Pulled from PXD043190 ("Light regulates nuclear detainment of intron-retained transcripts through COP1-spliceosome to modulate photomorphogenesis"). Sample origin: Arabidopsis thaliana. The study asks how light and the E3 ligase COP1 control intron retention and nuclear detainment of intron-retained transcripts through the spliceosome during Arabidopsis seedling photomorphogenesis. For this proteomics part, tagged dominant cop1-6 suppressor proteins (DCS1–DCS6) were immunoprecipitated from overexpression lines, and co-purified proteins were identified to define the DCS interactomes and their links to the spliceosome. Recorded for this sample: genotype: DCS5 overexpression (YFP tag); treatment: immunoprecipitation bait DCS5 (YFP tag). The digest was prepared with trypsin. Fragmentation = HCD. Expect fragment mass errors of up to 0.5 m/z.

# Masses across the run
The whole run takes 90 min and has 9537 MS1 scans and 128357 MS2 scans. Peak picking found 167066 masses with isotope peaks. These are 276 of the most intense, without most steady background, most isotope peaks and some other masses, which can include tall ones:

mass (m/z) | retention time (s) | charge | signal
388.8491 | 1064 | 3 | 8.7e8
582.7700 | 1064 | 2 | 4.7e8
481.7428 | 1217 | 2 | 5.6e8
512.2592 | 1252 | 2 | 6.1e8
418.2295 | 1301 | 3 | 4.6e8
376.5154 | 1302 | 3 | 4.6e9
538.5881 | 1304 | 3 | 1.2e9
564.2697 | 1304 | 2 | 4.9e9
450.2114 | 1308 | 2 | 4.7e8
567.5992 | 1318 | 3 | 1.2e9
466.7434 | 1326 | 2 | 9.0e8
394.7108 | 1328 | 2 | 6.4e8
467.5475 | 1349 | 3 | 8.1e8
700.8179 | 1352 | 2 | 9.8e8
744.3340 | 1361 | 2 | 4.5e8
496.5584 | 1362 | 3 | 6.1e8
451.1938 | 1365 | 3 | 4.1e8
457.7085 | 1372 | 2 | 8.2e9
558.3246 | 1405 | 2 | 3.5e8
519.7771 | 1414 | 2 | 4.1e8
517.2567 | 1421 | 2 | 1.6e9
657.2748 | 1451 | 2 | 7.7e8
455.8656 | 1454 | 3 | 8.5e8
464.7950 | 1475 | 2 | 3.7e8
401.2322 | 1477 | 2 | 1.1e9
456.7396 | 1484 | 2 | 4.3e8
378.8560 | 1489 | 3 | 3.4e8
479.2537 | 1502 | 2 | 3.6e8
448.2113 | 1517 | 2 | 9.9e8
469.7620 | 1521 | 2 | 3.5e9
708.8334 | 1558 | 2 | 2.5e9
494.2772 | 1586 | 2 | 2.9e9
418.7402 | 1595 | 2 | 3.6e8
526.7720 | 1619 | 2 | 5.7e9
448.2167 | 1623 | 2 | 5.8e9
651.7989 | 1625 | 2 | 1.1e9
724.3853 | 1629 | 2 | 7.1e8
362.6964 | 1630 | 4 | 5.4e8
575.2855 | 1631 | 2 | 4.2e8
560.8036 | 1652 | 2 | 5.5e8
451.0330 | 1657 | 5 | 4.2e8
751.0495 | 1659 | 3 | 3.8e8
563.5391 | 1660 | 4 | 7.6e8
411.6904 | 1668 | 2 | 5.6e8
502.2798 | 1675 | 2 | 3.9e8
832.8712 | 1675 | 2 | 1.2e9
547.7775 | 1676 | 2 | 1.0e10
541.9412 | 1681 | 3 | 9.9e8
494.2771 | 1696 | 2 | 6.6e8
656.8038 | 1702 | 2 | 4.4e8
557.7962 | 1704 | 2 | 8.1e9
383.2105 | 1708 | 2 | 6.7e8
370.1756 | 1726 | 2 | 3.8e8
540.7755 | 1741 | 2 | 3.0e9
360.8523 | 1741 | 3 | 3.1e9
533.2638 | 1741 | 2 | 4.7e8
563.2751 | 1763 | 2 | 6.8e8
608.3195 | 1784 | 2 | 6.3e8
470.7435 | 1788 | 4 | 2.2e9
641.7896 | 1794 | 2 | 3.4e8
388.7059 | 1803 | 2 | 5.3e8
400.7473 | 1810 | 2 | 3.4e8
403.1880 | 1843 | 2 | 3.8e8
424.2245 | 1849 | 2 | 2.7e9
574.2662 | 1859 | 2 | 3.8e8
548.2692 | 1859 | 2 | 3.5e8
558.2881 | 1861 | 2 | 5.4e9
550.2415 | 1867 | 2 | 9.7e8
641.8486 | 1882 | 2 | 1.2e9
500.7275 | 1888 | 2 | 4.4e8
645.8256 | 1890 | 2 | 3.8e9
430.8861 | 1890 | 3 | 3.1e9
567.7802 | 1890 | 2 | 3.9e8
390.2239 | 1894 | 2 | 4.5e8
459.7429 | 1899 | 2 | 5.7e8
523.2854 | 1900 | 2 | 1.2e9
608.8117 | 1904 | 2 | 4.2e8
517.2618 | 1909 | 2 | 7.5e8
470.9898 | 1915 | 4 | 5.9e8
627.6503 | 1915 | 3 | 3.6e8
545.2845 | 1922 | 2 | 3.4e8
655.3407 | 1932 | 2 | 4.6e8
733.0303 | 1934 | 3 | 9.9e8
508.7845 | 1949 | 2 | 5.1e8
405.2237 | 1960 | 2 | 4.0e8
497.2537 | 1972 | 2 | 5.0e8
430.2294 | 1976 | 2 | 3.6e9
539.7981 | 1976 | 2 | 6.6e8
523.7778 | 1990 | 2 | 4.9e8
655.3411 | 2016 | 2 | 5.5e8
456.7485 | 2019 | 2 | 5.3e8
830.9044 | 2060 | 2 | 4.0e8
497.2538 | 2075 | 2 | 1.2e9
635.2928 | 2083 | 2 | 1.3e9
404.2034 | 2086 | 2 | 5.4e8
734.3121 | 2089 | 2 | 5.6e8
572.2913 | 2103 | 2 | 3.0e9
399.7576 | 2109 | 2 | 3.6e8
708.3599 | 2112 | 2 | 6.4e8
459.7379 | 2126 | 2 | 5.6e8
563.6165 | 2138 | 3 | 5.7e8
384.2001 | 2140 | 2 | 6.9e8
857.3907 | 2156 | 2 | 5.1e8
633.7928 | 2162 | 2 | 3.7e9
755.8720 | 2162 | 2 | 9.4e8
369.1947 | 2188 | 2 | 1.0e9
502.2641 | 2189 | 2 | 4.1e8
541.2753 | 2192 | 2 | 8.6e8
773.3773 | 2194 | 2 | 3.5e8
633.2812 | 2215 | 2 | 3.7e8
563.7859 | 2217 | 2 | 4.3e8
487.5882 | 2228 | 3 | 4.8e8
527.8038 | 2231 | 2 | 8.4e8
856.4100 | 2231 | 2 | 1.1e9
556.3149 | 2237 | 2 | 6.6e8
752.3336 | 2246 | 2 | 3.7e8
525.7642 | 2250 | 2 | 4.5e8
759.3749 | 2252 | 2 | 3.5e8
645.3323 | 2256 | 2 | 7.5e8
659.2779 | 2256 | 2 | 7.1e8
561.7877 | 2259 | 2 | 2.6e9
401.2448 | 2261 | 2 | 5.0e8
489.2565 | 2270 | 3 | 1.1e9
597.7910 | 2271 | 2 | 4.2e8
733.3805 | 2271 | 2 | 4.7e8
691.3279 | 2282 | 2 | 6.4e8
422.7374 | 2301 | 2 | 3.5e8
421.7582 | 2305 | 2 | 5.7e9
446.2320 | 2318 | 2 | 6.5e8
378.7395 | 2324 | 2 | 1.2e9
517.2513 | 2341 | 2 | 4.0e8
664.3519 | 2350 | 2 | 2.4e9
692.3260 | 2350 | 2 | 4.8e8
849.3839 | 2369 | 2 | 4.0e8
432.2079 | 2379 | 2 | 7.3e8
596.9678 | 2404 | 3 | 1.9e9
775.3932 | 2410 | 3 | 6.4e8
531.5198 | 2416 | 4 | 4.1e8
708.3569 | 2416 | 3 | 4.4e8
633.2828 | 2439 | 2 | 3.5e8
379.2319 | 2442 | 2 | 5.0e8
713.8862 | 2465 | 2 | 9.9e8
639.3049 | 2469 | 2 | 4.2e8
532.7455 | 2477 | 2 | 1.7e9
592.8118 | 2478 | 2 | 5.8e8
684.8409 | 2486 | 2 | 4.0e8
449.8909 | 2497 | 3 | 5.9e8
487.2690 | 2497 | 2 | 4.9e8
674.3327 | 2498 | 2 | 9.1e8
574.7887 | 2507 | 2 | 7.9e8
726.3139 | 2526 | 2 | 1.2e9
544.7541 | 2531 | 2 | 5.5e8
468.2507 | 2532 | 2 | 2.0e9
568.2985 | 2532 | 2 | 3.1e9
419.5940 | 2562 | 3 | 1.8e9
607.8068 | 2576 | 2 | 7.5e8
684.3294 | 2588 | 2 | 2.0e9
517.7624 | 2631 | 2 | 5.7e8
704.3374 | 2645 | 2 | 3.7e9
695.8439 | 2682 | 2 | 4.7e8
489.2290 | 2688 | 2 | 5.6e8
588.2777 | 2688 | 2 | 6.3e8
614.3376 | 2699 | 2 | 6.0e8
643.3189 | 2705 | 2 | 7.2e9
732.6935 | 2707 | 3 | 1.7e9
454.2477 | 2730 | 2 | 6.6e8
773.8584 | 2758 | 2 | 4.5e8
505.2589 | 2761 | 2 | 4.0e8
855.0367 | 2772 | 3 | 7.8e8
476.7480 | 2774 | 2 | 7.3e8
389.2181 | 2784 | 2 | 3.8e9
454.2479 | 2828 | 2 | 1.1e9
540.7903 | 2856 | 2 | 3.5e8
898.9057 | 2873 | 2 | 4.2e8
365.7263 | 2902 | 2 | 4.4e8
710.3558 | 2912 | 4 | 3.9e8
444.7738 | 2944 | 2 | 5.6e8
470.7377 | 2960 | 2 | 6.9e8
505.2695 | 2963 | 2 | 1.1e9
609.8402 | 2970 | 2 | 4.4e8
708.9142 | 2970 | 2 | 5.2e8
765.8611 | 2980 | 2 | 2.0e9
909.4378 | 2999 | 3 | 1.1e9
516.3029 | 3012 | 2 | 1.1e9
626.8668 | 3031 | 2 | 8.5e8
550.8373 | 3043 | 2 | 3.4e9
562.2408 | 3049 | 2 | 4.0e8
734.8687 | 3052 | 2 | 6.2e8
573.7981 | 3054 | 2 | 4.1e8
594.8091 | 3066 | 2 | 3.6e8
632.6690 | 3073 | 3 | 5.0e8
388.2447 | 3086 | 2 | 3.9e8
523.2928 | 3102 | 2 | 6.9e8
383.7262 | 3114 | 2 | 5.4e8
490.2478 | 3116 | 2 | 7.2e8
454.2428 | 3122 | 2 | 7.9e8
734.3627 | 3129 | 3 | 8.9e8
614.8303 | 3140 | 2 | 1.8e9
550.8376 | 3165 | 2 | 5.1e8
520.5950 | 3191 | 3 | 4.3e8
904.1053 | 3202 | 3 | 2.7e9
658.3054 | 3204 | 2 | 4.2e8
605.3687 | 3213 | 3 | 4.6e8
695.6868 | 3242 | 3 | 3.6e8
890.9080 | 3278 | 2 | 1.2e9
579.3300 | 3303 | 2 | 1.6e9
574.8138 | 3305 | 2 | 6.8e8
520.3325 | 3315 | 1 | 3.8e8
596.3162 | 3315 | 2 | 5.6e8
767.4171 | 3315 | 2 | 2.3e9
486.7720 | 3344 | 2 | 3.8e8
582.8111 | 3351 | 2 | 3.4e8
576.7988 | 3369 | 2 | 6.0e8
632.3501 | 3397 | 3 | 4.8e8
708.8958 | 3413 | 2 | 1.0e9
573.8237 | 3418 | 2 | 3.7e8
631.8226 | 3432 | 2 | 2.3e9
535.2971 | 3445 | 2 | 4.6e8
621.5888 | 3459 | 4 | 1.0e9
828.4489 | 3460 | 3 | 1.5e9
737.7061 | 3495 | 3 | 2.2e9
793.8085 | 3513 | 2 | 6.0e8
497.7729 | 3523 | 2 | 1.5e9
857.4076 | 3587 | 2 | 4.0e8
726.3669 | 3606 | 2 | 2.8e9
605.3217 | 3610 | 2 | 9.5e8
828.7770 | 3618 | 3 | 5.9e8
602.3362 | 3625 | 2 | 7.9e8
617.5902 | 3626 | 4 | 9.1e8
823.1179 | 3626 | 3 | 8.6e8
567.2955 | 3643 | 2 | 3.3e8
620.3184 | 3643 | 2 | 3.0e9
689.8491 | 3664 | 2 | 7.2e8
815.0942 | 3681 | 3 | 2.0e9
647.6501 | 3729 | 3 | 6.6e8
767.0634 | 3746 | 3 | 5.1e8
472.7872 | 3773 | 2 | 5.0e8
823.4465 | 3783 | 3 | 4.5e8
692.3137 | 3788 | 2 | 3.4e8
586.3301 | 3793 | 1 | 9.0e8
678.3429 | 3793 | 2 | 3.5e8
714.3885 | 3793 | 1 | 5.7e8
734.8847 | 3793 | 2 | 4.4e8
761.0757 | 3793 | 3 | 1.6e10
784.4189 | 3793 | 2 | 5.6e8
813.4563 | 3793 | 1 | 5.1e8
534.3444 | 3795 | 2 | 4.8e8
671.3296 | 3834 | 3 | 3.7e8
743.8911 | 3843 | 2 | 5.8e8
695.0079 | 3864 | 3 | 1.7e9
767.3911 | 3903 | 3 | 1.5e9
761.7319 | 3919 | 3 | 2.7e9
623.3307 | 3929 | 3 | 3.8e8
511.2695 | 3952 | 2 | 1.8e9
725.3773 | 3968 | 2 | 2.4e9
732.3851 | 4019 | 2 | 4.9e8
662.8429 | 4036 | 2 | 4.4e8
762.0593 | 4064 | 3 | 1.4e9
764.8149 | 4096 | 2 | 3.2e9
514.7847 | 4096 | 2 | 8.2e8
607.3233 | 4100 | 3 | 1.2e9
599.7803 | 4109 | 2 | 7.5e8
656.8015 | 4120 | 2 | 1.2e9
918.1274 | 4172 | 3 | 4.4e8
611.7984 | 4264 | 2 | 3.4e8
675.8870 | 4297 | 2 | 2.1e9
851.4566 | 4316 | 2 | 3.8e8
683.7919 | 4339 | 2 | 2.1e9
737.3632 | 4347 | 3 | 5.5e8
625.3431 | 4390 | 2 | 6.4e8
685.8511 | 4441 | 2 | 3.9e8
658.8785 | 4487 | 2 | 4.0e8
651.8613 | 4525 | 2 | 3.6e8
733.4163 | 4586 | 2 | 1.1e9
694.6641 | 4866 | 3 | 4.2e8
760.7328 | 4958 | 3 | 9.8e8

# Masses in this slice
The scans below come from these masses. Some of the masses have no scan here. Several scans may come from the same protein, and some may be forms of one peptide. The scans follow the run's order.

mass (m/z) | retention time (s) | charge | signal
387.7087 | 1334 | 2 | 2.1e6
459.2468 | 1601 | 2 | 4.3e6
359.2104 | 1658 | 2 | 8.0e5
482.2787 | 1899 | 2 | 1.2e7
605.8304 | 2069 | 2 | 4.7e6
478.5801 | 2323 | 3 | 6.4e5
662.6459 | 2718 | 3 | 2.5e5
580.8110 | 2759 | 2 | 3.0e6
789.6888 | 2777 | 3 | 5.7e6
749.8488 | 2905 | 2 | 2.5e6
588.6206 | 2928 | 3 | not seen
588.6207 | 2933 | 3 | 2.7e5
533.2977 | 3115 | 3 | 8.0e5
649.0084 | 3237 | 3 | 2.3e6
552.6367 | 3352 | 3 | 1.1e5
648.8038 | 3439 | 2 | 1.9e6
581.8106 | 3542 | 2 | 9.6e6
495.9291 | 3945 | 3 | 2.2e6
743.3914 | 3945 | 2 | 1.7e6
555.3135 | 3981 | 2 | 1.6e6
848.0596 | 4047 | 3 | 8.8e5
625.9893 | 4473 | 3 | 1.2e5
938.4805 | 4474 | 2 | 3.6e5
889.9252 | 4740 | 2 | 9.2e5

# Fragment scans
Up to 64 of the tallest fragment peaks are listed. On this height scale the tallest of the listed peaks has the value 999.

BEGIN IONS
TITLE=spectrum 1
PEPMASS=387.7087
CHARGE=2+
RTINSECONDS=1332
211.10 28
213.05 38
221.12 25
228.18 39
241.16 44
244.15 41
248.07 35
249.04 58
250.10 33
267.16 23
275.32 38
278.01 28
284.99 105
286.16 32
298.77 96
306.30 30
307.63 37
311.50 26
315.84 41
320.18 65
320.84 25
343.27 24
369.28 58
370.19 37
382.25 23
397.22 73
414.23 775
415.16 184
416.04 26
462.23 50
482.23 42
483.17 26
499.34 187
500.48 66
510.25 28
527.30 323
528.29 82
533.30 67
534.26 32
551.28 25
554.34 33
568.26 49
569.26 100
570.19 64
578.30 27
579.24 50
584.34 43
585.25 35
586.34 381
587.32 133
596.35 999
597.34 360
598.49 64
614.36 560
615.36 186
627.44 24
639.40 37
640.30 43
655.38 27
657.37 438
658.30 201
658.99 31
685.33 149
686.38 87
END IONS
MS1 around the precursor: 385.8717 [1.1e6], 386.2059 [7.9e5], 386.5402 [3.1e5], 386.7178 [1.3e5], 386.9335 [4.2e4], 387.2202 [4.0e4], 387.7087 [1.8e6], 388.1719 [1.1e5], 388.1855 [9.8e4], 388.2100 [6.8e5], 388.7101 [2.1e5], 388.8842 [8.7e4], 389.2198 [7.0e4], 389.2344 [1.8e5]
Matches:
1. RAGELSAA	confident
Annotation:
- y3, 248.07
- b2, 228.18
- b4, 414.23
- b5, 527.30
- b6, 614.36
- b7, 685.33
- b2-NH3, 211.10
- b3-H2O, 267.16
- b4-NH3, 397.22
- b5-NH3, 510.25
- b6-H2O, 596.35
- a5, 499.34
- b4 13C, 415.16
- b5 13C, 528.29
- b6-H2O 13C, 597.34
- b6 13C, 615.36
- b7 13C, 686.38

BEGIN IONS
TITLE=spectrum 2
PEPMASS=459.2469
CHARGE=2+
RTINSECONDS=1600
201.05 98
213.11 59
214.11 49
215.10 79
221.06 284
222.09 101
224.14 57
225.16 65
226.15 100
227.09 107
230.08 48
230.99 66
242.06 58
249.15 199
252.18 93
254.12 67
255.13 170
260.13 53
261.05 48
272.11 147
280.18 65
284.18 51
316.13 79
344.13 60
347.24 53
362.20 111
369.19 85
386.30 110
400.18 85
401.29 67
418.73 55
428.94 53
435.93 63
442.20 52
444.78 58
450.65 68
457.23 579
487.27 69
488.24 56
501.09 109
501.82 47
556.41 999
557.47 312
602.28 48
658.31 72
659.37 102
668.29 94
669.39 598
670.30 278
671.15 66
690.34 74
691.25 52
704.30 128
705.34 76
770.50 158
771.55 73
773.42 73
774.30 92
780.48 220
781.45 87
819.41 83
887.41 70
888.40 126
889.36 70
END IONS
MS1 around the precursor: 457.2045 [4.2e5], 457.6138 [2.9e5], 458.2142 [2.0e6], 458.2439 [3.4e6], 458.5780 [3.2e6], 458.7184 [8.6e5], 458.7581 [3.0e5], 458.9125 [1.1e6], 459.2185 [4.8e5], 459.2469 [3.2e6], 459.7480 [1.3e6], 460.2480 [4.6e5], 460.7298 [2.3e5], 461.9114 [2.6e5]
Matches:
1. M(ox)TIVANPR	confident
Annotation:
- y2, 272.11
- y3, 386.30
- y4, 457.23
- y5, 556.41
- y6, 669.39
- y7, 770.50
- b2, 249.15
- b3, 362.20
- y2-H2O, 254.12
- y2-NH3, 255.13
- y3-NH3, 369.19
- b3-H2O, 344.13
- a2, 221.06
- y5 13C, 557.47
- y6 13C, 670.30
- y7 13C, 771.55

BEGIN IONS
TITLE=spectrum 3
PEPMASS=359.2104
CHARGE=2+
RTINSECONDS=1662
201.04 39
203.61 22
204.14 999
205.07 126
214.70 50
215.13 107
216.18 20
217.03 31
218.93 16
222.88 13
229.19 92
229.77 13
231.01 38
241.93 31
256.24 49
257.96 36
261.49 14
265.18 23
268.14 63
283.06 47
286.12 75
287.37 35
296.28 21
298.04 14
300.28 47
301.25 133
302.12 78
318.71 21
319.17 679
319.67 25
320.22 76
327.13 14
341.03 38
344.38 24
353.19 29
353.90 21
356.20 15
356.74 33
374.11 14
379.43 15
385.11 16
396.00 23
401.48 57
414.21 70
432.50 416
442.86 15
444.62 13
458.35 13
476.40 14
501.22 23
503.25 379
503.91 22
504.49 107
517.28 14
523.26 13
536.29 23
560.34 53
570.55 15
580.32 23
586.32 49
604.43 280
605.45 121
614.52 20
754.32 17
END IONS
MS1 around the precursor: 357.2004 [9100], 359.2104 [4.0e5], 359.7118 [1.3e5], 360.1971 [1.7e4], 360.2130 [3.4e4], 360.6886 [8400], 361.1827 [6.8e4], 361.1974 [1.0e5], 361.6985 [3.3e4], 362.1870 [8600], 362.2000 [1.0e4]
Matches:
1. LTALDGK	confident
Annotation:
- y2, 204.14
- y3, 319.17
- y5, 503.25
- y6, 604.43
- b2, 215.13
- b3, 286.12
- y3-H2O, 301.25
- y4-H2O, 414.21
- y6-H2O, 586.32
- b3-H2O, 268.14
- y6 13C, 605.45

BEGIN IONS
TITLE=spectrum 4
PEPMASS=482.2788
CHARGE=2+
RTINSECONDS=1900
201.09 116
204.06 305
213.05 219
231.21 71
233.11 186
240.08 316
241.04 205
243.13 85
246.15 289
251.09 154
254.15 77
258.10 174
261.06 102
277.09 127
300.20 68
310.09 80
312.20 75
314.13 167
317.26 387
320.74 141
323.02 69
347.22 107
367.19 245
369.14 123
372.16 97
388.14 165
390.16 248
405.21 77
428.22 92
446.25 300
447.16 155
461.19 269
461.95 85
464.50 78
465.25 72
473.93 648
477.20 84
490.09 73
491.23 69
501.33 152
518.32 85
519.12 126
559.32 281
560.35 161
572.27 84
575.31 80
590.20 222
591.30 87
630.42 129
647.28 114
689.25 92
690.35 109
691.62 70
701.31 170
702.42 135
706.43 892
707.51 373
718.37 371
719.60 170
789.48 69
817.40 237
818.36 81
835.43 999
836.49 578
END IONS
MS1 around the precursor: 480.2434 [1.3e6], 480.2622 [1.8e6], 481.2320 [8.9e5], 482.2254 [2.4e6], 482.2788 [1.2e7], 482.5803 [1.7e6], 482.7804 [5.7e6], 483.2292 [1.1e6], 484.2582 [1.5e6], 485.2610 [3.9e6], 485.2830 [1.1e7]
Matches:
1. KEFIEAVK	confident
Annotation:
- y2, 246.15
- y3, 317.26
- y4, 446.25
- y5, 559.32
- y6, 706.43
- y7, 835.43
- b2, 258.10
- b3, 405.21
- b4, 518.32
- b5, 647.28
- b6, 718.37
- b7, 817.40
- y3-NH3, 300.20
- y4-H2O, 428.22
- b2-H2O, 240.08
- b3-NH3, 388.14
- b6-NH3, 701.31
- a7, 789.48
- y6 13C, 707.51
- y7 13C, 836.49

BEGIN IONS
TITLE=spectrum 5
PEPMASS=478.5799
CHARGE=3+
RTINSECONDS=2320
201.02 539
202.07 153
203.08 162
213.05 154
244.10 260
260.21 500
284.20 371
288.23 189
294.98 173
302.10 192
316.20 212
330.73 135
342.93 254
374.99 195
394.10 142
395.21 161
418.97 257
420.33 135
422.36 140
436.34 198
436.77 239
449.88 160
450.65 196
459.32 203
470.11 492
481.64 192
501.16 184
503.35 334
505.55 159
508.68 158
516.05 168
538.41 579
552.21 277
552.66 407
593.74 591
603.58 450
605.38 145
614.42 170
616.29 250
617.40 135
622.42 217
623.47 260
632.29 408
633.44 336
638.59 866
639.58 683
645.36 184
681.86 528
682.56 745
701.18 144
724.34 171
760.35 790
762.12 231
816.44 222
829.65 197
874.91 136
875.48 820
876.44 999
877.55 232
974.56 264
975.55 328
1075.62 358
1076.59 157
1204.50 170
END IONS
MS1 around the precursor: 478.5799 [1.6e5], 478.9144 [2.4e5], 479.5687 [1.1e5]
Matches:
1. ASAETVDKEGWLK	confident
Annotation:
- y2, 260.21
- y4, 503.35
- y5, 632.29
- y6, 760.35
- y7, 875.48
- y8, 974.56
- y9, 1075.62
- y9^2+, 538.41
- y10, 1204.50
- y11^2+, 638.59
- y12^2+, 681.86
- y9 13C, 1076.59

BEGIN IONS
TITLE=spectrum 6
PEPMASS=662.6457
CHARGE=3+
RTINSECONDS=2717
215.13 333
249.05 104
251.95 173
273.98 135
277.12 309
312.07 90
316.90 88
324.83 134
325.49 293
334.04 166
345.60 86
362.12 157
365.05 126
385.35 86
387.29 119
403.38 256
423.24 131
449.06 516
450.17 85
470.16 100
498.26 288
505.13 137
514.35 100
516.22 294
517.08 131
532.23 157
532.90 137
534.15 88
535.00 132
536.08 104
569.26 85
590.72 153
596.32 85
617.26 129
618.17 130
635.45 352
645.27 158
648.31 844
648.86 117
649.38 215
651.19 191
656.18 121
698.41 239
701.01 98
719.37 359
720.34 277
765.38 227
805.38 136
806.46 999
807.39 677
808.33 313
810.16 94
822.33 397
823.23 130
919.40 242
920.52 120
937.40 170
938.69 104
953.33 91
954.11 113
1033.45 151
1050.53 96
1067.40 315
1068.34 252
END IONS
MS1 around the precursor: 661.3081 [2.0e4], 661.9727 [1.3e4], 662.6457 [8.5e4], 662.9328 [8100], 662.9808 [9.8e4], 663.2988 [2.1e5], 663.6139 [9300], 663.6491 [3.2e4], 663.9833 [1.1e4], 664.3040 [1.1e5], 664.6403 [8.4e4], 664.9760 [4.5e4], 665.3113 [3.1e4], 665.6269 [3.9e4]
Matches:
1. NHLGNNDGMNLSAPQTFR	confident
Annotation:
- y3, 423.24
- y5, 648.31
- y5^2+, 324.83
- y6, 719.37
- y7, 806.46
- y8, 919.40
- y9, 1033.45
- b7, 765.38
- b8, 822.33
- b9, 953.33
- b10, 1067.40
- b11^2+, 590.72
- b10^2+ or y4-NH3, 534.15
- b8 13C, 823.23
- y8 13C, 920.52
- b10 13C, 1068.34

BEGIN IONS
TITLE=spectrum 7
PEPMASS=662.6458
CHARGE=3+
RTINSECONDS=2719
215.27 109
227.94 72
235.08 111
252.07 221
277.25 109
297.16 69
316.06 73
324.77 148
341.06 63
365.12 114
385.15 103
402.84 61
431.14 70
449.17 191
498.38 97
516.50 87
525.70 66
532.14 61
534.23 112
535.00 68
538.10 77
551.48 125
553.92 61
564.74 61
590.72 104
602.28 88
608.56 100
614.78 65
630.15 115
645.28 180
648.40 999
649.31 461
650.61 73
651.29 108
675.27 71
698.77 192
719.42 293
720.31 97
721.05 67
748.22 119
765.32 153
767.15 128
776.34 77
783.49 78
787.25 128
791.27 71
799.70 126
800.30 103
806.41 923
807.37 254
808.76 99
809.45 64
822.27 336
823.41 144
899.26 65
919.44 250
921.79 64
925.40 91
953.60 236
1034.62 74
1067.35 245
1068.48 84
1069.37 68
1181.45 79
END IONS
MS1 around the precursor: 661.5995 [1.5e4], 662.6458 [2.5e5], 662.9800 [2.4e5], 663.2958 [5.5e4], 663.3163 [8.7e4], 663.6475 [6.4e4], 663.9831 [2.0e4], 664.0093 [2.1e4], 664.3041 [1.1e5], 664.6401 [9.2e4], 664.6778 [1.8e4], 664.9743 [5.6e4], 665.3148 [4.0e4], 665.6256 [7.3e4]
The same precursor as scan 6 and at about the same time. Recurring here: that scan's b8, b10, b11^2+, y5, y5^2+, y6, y7 and y8.
Matches:
1. NHLGNNDGMNLSAPQTFR	confident
Annotation:
- y4, 551.48
- y5, 648.40
- y5^2+, 324.77
- y6, 719.42
- y7, 806.41
- y8, 919.44
- b2, 252.07
- b3, 365.12
- b7, 765.32
- b8, 822.27
- b10, 1067.35
- b11^2+, 590.72
- b2-NH3, 235.08
- b7-NH3, 748.22
- b10^2+ or y4-NH3, 534.23
- y5 13C, 649.31
- y6 13C, 720.31
- y7 13C, 807.37
- b8 13C, 823.41
- b10 13C, 1068.48

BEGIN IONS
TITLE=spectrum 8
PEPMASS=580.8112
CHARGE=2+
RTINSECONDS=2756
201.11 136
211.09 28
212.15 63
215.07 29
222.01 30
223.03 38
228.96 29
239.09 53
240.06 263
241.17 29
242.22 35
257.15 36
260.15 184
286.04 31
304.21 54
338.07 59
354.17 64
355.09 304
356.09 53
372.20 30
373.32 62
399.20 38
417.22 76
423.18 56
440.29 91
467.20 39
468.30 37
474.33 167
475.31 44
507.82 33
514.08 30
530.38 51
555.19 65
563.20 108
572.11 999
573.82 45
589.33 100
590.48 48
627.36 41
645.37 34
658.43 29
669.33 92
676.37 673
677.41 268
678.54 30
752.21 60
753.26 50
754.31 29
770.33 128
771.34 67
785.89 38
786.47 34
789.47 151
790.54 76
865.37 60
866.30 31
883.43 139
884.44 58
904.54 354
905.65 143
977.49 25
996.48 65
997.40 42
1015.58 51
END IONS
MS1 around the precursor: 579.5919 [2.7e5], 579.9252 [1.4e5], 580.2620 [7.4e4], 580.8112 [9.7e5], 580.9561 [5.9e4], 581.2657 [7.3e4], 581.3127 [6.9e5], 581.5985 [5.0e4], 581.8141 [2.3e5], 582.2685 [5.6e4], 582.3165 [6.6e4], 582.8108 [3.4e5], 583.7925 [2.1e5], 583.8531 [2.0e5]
Matches:
1. QQDISDTLLK	confident
Annotation:
- y2, 260.15
- y3, 373.32
- y4, 474.33
- y5, 589.33
- y6, 676.37
- y7, 789.47
- y8, 904.54
- b2, 257.15
- b3, 372.20
- y2-H2O, 242.22
- y6-H2O, 658.43
- y9-NH3, 1015.58
- b2-H2O, 239.09
- b2-NH3, 240.06
- b3-H2O, 354.17
- b3-NH3, 355.09
- b4-H2O, 467.20
- b5-NH3, 555.19
- b6-H2O, 669.33
- b7-H2O, 770.33
- b8-H2O, 883.43
- b9-H2O, 996.48
- parent-H2O^2+, 572.11
- b3-NH3 13C, 356.09
- y4 13C, 475.31
- y5 13C, 590.48
- y6 13C, 677.41
- y7 13C, 790.54
- y8 13C, 905.65

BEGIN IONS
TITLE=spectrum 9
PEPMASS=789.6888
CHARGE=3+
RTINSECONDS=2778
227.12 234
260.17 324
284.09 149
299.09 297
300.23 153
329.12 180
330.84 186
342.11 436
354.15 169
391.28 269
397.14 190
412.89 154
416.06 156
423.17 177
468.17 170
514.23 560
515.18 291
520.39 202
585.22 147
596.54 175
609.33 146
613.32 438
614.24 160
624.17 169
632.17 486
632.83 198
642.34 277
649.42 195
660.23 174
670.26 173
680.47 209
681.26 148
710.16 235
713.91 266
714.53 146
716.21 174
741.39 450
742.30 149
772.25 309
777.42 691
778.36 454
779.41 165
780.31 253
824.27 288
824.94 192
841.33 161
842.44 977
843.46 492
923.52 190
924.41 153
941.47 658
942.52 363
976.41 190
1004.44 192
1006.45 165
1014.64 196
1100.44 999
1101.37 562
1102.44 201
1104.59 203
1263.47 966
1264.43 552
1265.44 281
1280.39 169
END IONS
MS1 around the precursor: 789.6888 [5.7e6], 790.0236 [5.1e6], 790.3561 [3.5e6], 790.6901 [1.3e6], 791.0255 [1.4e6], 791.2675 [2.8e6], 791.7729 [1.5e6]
Matches: unidentified

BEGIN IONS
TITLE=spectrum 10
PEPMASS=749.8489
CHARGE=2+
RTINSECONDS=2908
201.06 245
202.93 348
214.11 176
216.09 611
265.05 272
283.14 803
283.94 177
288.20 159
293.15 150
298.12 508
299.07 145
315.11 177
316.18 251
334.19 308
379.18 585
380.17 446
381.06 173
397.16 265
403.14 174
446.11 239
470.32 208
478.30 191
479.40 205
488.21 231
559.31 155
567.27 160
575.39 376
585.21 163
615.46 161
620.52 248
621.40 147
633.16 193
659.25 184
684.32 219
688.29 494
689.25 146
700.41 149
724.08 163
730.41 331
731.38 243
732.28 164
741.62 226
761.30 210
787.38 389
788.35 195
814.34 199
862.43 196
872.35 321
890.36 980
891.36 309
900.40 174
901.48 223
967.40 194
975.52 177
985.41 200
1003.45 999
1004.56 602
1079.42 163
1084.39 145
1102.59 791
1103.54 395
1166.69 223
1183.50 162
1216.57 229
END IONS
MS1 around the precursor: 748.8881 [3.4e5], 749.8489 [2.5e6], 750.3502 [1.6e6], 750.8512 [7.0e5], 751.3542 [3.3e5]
Matches:
1. DSLSDDKEIVNTY	confident
Annotation:
- y2, 283.14
- y3, 397.16
- y10, 1183.50
- b2, 202.93
- b3, 316.18
- b4, 403.14
- b6, 633.16
- b7, 761.30
- b8, 890.36
- b9, 1003.45
- b10, 1102.59
- b11, 1216.57
- y3-H2O, 379.18
- b3-H2O, 298.12
- b8-H2O, 872.35
- b9-H2O, 985.41
- a3, 288.20
- b8 13C, 891.36
- b9 13C, 1004.56
- b10 13C, 1103.54

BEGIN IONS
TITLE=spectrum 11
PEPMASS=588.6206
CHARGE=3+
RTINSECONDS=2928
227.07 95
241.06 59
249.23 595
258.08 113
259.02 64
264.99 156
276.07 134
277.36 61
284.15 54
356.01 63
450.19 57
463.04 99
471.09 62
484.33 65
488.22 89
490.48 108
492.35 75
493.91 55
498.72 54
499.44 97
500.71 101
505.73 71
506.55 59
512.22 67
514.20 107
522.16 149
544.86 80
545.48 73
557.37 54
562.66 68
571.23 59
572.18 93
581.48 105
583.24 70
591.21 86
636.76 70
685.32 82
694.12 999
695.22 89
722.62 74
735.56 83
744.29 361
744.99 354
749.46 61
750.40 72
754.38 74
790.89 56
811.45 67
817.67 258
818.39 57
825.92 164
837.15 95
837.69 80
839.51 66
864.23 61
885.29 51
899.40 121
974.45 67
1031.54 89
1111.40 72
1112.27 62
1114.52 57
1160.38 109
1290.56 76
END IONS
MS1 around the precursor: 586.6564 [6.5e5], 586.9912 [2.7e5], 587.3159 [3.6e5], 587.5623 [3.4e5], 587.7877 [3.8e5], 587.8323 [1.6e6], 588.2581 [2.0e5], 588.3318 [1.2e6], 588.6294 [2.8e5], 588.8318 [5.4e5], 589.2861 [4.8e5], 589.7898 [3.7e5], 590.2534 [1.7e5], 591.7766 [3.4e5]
Matches:
1. IYTPEEGHSFDIVEK	confident
Annotation:
- y2, 276.07
- y4, 488.22
- y6, 750.40
- y7, 837.15
- y8, 974.45
- y9, 1031.54
- y10, 1160.38
- y12^2+, 694.12
- y12^3+, 463.04
- y13^2+, 744.29
- y14^2+, 825.92
- b10^2+, 581.48
- b13^2+, 744.99
- y2-H2O, 258.08
- b9-H2O^2+, 498.72
- a2, 249.23
- y12-NH3^2+ or y12-H2O^2+, 685.32

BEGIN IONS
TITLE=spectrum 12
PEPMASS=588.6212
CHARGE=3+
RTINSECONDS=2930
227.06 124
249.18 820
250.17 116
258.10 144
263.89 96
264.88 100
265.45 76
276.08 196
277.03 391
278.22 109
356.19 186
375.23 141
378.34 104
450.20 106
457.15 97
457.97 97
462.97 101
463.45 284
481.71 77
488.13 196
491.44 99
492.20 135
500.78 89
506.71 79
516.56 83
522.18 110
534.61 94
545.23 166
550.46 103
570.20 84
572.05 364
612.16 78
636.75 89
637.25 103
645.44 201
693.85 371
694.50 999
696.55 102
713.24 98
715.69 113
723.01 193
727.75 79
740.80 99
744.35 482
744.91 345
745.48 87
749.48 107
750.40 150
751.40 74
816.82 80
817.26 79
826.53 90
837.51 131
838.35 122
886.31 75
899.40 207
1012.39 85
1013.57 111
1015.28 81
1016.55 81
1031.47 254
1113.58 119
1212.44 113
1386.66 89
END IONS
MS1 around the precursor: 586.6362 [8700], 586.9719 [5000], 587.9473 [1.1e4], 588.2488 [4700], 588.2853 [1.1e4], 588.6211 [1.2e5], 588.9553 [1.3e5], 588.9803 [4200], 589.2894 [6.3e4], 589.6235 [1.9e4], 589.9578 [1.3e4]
Same precursor as scan 11 and at about the same time. Recurring here: scan 11's y2, y6, y7, y9, y12^2+, y12^3+ and y13^2+.
Matches:
1. IYTPEEGHSFDIVEK	confident
Annotation:
- y2, 276.08
- y3, 375.23
- y6, 750.40
- y7, 837.51
- y9, 1031.47
- y9^2+, 516.56
- y11^2+, 645.44
- y12, 1386.66
- y12^2+, 693.85
- y12^3+, 462.97
- y13^2+, 744.35
- b2, 277.03
- b3, 378.34
- y2-H2O, 258.10
- y14-H2O^2+, 816.82
- a2, 249.18
- b4-H2O or y12-H2O^3+, 457.15
- y4 or y8^2+, 488.13
- y6 13C, 751.40

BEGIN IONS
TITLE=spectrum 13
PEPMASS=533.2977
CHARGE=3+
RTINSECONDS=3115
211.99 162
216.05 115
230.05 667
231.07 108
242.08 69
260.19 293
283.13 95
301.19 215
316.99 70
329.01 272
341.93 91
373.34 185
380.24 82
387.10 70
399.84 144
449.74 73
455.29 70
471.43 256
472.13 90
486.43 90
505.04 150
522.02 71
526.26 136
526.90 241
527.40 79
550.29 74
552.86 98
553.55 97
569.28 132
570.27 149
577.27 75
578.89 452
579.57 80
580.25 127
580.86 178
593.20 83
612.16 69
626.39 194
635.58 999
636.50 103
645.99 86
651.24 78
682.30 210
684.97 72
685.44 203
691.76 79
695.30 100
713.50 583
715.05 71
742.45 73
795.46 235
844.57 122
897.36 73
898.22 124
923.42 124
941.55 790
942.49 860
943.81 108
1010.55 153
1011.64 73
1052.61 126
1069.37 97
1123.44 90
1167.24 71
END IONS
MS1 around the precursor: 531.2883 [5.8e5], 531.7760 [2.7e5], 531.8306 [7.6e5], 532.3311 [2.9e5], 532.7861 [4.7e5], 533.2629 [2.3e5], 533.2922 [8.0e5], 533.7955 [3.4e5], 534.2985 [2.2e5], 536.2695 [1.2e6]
Matches:
1. DGGVLSQPDKDIILK	confident
Annotation:
- y2, 260.19
- y3, 373.34
- y4, 486.43
- y7, 844.57
- y8, 941.55
- y8^2+, 471.43
- y10^2+, 578.89
- y11^2+, 635.58
- y12^2+, 684.97
- y13^2+, 713.50
- b3, 230.05
- y2-H2O, 242.08
- y9-NH3, 1052.61
- y9-H2O^2+, 526.26
- y11-H2O^2+, 626.39
- b3-H2O, 211.99
- y5^2+ or a4, 301.19
- b4 or b7^2+, 329.01

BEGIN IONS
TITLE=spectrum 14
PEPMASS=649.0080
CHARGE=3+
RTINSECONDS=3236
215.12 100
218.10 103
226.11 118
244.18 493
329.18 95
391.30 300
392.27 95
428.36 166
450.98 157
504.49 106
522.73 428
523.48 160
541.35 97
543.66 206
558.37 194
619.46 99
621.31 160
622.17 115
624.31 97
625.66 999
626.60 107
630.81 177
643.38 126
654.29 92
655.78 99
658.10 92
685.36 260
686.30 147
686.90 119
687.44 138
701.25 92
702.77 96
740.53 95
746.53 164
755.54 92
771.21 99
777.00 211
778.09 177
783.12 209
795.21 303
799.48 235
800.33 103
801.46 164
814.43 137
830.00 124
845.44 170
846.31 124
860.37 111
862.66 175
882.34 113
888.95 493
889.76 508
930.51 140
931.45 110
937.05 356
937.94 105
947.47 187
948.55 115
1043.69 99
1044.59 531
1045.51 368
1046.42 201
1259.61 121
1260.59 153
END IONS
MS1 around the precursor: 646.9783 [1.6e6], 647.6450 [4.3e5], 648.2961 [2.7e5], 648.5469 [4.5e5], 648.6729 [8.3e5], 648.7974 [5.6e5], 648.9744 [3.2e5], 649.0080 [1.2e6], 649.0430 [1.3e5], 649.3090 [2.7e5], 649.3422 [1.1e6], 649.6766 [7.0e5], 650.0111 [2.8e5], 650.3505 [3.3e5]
Matches:
1. APSTSEISEIEDKGALGIK	confident
Annotation:
- y6, 558.37
- y8, 801.46
- y9, 930.51
- y10, 1043.69
- y10^2+, 522.73
- y13^2+, 686.90
- y15^2+, 795.21
- y16^2+, 845.44
- y17^2+, 888.95
- y18^3+, 625.66
- y6-NH3, 541.35
- b13-H2O^2+, 685.36
- b12-H2O^2+ or y12-H2O^2+, 621.31
- b12 or y12, 1259.61
- parent-H2O^3+, 643.38

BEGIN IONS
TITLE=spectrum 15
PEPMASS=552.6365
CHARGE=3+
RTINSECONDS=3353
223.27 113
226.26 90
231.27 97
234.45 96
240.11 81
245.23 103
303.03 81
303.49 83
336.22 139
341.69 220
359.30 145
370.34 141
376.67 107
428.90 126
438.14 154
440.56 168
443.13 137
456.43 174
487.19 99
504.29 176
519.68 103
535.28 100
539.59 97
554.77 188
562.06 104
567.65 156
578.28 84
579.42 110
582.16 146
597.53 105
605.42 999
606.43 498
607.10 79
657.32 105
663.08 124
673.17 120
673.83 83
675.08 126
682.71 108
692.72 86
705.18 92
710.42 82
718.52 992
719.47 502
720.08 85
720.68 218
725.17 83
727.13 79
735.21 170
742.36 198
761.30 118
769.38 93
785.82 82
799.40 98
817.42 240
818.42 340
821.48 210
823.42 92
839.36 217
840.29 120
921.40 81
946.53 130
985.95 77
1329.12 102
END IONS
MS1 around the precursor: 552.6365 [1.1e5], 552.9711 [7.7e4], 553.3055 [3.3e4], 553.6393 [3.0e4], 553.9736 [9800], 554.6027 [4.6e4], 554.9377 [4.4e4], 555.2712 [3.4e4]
Matches:
1. EKNPQLEVITELSR	probable
Annotation:
- y4, 504.29
- y5, 605.42
- y6, 718.52
- y7, 817.42
- y8, 946.53
- b6, 710.42
- b7, 839.36
- y2-NH3, 245.23
- y4-NH3, 487.19
- b2-H2O, 240.11
- y5 13C, 606.43
- y6 13C, 719.47
- b7 13C, 840.29

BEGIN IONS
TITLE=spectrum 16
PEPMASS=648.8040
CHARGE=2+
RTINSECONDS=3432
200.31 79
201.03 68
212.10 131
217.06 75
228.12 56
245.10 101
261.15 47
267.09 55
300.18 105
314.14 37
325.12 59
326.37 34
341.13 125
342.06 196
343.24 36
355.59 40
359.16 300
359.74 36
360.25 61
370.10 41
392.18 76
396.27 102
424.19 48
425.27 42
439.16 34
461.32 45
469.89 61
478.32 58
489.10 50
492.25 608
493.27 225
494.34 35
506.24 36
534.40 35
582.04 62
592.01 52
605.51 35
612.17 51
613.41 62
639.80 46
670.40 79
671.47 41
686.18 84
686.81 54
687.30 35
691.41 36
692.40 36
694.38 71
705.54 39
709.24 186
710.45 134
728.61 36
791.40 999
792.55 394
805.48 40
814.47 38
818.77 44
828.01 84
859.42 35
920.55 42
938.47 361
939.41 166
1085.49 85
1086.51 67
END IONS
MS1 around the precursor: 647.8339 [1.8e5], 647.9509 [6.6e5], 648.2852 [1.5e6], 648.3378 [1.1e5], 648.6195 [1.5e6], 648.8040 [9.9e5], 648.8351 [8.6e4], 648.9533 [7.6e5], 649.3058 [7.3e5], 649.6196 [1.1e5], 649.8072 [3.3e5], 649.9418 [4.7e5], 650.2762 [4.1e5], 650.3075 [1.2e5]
Matches:
1. NPFFPSDPYGR	confident
Annotation:
- y4, 492.25
- y6, 694.38
- y7, 791.40
- y7^2+, 396.27
- y8, 938.47
- y9, 1085.49
- b2, 212.10
- b3, 359.16
- b4, 506.24
- b7, 805.48
- b3-H2O, 341.13
- b3-NH3, 342.06
- a4, 478.32
- parent-H2O^2+, 639.80
- y4 13C, 493.27
- y7 13C, 792.55
- y8 13C, 939.41
- y9 13C, 1086.51

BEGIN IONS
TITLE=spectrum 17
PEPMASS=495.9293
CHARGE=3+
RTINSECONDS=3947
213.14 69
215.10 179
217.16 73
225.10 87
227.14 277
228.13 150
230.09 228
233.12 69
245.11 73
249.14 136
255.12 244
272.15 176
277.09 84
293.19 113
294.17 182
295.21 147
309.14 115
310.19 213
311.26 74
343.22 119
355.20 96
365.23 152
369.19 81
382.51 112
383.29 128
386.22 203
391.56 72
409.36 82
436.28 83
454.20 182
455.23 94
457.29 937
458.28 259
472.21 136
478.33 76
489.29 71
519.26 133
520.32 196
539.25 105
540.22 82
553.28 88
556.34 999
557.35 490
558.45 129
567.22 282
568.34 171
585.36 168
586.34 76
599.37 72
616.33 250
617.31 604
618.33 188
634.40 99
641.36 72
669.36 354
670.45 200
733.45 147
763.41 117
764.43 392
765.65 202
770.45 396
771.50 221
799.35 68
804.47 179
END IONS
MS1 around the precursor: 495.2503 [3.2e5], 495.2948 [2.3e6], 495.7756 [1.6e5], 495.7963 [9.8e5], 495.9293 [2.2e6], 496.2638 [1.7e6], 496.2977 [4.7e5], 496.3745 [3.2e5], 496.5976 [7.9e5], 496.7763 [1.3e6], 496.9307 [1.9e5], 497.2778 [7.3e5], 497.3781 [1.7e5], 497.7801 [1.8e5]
Compared with scan 2, the neutral mass is about 568.29 Da heavier. The peaks in common include scan 2's y2, y3, y4, y5, y6 and y7.
Matches:
1. EIDNLMTIVANPR	confident
Annotation:
- y2, 272.15
- y3, 386.22
- y4, 457.29
- y5, 556.34
- y6, 669.36
- y7, 770.45
- b4, 472.21
- b5, 585.36
- b7^2+, 409.36
- y2-NH3, 255.12
- y3-NH3, 369.19
- y5-NH3, 539.25
- b2-H2O, 225.10
- b4-H2O, 454.20
- b7-H2O, 799.35
- a2, 215.10
- y4 13C, 458.28
- y5 13C, 557.35
- b5 13C, 586.34
- y6 13C, 670.45
- y7 13C, 771.50

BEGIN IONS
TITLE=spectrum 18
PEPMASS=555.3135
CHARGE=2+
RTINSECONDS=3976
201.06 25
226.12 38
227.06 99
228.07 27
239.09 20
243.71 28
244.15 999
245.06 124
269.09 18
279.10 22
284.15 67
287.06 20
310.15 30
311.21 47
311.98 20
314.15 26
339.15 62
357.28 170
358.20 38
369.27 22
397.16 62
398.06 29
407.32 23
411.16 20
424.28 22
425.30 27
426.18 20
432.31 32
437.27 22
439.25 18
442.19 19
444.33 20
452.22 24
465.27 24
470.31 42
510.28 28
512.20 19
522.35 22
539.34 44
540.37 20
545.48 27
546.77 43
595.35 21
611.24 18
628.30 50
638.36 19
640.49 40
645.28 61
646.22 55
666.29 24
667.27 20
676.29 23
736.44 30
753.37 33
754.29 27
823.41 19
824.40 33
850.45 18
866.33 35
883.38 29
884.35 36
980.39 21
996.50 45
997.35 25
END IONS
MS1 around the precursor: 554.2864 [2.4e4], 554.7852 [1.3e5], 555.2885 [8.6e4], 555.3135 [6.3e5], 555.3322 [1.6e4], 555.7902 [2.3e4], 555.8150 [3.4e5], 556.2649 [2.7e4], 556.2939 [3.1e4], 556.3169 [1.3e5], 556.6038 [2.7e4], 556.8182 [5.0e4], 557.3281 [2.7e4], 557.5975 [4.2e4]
Matches:
1. ENLISPVLPQ	confident
Annotation:
- y6, 640.49
- b4, 470.31
- b2-NH3, 227.06
- b4-H2O, 452.22
- b5-H2O, 539.34
- y2 or b2, 244.15
- y3 or b3, 357.28

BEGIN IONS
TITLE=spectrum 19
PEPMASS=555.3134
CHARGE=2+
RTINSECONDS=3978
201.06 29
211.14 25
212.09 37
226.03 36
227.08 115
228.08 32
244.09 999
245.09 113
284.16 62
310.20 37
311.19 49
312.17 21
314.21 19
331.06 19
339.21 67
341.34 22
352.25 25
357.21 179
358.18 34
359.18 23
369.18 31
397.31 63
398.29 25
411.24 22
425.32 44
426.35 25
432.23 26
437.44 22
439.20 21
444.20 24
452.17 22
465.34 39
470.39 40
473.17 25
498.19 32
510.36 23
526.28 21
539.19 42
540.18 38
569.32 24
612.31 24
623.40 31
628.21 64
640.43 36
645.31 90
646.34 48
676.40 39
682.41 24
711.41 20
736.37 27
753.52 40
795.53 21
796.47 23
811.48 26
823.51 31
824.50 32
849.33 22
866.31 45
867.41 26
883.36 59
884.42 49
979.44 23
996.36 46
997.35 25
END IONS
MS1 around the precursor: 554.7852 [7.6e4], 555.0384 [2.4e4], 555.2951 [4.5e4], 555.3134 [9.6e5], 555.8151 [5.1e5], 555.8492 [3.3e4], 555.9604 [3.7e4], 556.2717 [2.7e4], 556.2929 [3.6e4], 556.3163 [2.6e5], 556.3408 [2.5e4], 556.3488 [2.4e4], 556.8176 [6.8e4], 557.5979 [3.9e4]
Matches:
1. ENLISPVLPQ	confident
Annotation:
- y6, 640.43
- b4, 470.39
- y6-NH3, 623.40
- b4-H2O, 452.17
- b2-NH3 or y2-NH3, 227.08
- y2 or b2, 244.09
- b3 or y3, 357.21

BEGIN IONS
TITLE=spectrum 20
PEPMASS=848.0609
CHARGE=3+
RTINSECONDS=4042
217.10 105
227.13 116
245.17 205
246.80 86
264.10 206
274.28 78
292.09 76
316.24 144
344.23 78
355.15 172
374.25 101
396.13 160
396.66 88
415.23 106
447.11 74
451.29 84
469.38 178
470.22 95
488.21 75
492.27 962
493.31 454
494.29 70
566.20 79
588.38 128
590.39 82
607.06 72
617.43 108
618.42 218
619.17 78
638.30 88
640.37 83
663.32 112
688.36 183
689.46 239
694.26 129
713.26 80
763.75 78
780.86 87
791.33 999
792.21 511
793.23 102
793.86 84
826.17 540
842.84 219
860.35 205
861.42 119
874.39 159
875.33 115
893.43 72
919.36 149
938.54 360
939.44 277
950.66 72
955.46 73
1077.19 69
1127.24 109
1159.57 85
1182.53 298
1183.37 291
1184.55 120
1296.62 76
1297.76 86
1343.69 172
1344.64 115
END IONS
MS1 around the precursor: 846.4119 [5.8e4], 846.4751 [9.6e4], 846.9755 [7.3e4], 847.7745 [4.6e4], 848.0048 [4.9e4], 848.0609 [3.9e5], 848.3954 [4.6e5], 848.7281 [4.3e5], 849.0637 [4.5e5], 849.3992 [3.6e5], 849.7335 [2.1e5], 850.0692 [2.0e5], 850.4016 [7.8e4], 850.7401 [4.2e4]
Relative to scan 16, the neutral mass is about 1245.57 Da heavier. Recurring here: that scan's y4, y6, y7, y7^2+ and y8.
Matches:
1. QYVDEAWPEKNPFFPSDPYGR	confident
Annotation:
- y4, 492.27
- y4^2+, 246.80
- y6, 694.26
- y7, 791.33
- y7^2+, 396.13
- y8, 938.54
- y10, 1182.53
- y11, 1296.62
- y12^2+, 713.26
- y14^2+, 826.17
- y15^2+, 919.36
- b2, 292.09
- b4-H2O, 488.21
- b6-H2O, 688.36
- b7-H2O, 874.39
- b13-H2O^2+, 793.86
- a2, 264.10
- y7 13C, 792.21
- y8 13C, 939.44

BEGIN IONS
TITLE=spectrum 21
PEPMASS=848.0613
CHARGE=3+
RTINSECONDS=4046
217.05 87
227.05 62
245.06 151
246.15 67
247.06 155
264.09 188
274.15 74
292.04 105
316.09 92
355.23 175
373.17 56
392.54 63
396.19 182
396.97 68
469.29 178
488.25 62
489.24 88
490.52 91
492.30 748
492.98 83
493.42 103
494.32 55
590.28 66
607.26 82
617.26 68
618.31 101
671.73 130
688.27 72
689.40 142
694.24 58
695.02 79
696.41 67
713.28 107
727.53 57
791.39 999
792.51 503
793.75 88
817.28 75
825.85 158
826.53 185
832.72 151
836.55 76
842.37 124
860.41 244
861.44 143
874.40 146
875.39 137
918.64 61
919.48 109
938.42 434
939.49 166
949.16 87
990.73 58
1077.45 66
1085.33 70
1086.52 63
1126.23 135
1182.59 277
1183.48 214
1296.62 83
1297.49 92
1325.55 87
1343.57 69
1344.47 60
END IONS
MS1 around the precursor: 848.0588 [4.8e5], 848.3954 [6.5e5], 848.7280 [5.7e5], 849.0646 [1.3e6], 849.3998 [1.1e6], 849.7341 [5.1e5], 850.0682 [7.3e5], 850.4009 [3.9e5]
The same precursor as scan 20 and at about the same time. Recurring here: that scan's y6, y7, y7^2+, y8, y10, y11, y12^2+ and y14^2+.
Matches:
1. QYVDEAWPEKNPFFPSDPYGR	confident
Annotation:
- y4, 492.30
- y5, 607.26
- y6, 694.24
- y7, 791.39
- y7^2+, 396.19
- y8, 938.42
- y10, 1182.59
- y11, 1296.62
- y12^2+, 713.28
- y14^2+, 825.85
- y19^2+, 1126.23
- b2, 292.04
- y5-NH3, 590.28
- b2-H2O, 274.15
- b3-H2O, 373.17
- b4-H2O, 488.25
- b4-NH3, 489.24
- b5-H2O, 617.26
- b5-NH3, 618.31
- b6-H2O, 688.27
- b6-NH3, 689.40
- b7-H2O, 874.40
- b11-NH3, 1343.57
- b11-H2O^2+, 671.73
- a2, 264.09
- parent-H2O^3+, 842.37
- y7 13C, 792.51
- y8 13C, 939.49
- y10 13C, 1183.48
- b11-NH3 13C, 1344.47

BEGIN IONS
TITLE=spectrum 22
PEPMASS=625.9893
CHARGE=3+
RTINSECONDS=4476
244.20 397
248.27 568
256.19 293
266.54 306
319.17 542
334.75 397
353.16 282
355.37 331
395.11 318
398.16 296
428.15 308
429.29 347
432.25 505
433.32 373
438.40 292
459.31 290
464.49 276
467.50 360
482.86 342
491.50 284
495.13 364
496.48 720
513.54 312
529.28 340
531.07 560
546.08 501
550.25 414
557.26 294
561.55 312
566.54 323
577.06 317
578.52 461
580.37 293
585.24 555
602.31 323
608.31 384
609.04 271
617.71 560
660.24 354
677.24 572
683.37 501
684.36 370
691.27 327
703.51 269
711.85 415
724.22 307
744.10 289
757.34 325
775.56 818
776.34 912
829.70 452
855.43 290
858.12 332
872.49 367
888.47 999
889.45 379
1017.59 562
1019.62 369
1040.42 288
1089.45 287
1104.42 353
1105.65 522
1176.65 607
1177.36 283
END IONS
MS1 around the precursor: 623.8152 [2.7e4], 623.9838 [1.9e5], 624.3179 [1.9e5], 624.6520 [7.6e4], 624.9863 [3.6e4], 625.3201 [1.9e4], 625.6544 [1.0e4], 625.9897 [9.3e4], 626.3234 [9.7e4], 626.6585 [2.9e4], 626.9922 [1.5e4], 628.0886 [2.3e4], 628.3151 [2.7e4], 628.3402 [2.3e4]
Matches:
1. AVADASSVASELDEVLATK	confident
Annotation:
- y2, 248.27
- y3, 319.17
- y4, 432.25
- y6, 660.24
- y7, 775.56
- y8, 888.47
- y9, 1017.59
- y10, 1104.42
- b5, 428.15
- b7, 602.31
- b11^2+, 495.13
- b13^2+, 609.04
- y8 13C, 889.45

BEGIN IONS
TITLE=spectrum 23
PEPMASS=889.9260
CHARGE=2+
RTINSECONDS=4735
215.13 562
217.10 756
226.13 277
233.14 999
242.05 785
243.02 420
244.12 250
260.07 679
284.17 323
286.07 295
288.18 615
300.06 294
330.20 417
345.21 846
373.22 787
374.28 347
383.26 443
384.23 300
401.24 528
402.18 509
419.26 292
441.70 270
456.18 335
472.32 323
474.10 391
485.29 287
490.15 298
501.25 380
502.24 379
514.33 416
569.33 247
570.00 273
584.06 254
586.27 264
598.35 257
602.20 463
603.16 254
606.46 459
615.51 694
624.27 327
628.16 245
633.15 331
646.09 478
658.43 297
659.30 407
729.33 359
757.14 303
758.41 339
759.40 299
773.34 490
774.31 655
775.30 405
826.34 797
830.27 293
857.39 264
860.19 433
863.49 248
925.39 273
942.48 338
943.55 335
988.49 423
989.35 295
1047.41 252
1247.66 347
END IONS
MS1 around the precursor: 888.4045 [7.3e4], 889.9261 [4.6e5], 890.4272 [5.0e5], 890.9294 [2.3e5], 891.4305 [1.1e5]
Matches:
1. DSGLQTGDPAGFTLADTL	confident
Annotation:
- y2, 233.14
- y4, 419.26
- b3, 260.07
- b4, 373.22
- b5, 501.25
- b6, 602.20
- b7, 659.30
- b8, 774.31
- b10, 942.48
- b13, 1247.66
- b3-H2O, 242.05
- b10-NH3, 925.39
- a4, 345.21
- b8 13C, 775.30

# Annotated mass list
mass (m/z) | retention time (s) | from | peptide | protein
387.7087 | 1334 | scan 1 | RAGELSAA | RPS18A
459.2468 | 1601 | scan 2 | M(ox)TIVANPR | RPS18A
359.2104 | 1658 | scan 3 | LTALDGK | SEC6
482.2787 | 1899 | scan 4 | KEFIEAVK | GSTU20
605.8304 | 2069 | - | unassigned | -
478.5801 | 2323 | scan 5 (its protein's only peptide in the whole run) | ASAETVDKEGWLK | ATP:AMP phosphotransferase (A0A7G2FIH1) (rests on one peptide)
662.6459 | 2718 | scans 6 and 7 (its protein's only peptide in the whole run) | NHLGNNDGMNLSAPQTFR | IPS3 (or a close relative) (rests on one peptide)
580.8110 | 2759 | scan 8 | QQDISDTLLK | VPS51
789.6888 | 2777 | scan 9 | unassigned | -
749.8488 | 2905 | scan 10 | DSLSDDKEIVNTY | SEC6
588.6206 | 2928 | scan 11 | IYTPEEGHSFDIVEK | TNO1
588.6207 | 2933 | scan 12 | IYTPEEGHSFDIVEK | TNO1
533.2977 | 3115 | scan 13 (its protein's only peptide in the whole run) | DGGVLSQPDKDIILK | hypothetical protein (A0A5S9WU89) (rests on one peptide)
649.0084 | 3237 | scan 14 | APSTSEISEIEDKGALGIK | TNO1
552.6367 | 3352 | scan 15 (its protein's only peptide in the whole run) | EKNPQLEVITELSR | Large ribosomal subunit protein mL43 (F4J9E4) (rests on one peptide)
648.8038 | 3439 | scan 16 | NPFFPSDPYGR | GSTU20
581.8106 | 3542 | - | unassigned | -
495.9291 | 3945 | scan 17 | EIDNLMTIVANPR | RPS18A
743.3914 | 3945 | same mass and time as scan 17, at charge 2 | EIDNLMTIVANPR | RPS18A
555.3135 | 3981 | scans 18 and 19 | ENLISPVLPQ | CAS1
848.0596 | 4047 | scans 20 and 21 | QYVDEAWPEKNPFFPSDPYGR | GSTU20
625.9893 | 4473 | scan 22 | AVADASSVASELDEVLATK | TNO1
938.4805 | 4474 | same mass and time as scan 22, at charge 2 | AVADASSVASELDEVLATK | TNO1
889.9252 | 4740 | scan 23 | DSGLQTGDPAGFTLADTL | PSAK

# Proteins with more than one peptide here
- Scans 1, 2 and 17: 3 peptides of Small ribosomal subunit protein uS13z/uS13y/uS13x (RPS18A, P34788). These scans cover residues 55-75 of its 152 residues.
- Scans 3 and 10: 2 peptides of Exocyst complex component SEC6 (SEC6, Q94AI6). These scans cover residues 133-145 and 148-154 of its 752 residues.
- Scans 4, 16, 20 and 21: 3 peptides of Glutathione S-transferase U20 (GSTU20, Q8L7C9). These scans cover residues 72-92 and 126-133 of its 217 residues.
- Scans 11, 12, 14 and 22: 3 peptides of Trans-Golgi network-localized SYP41-interacting protein 1 (TNO1, F4I9A2). These scans cover residues 478-492, 918-936 and 1645-1663 of its 1767 residues.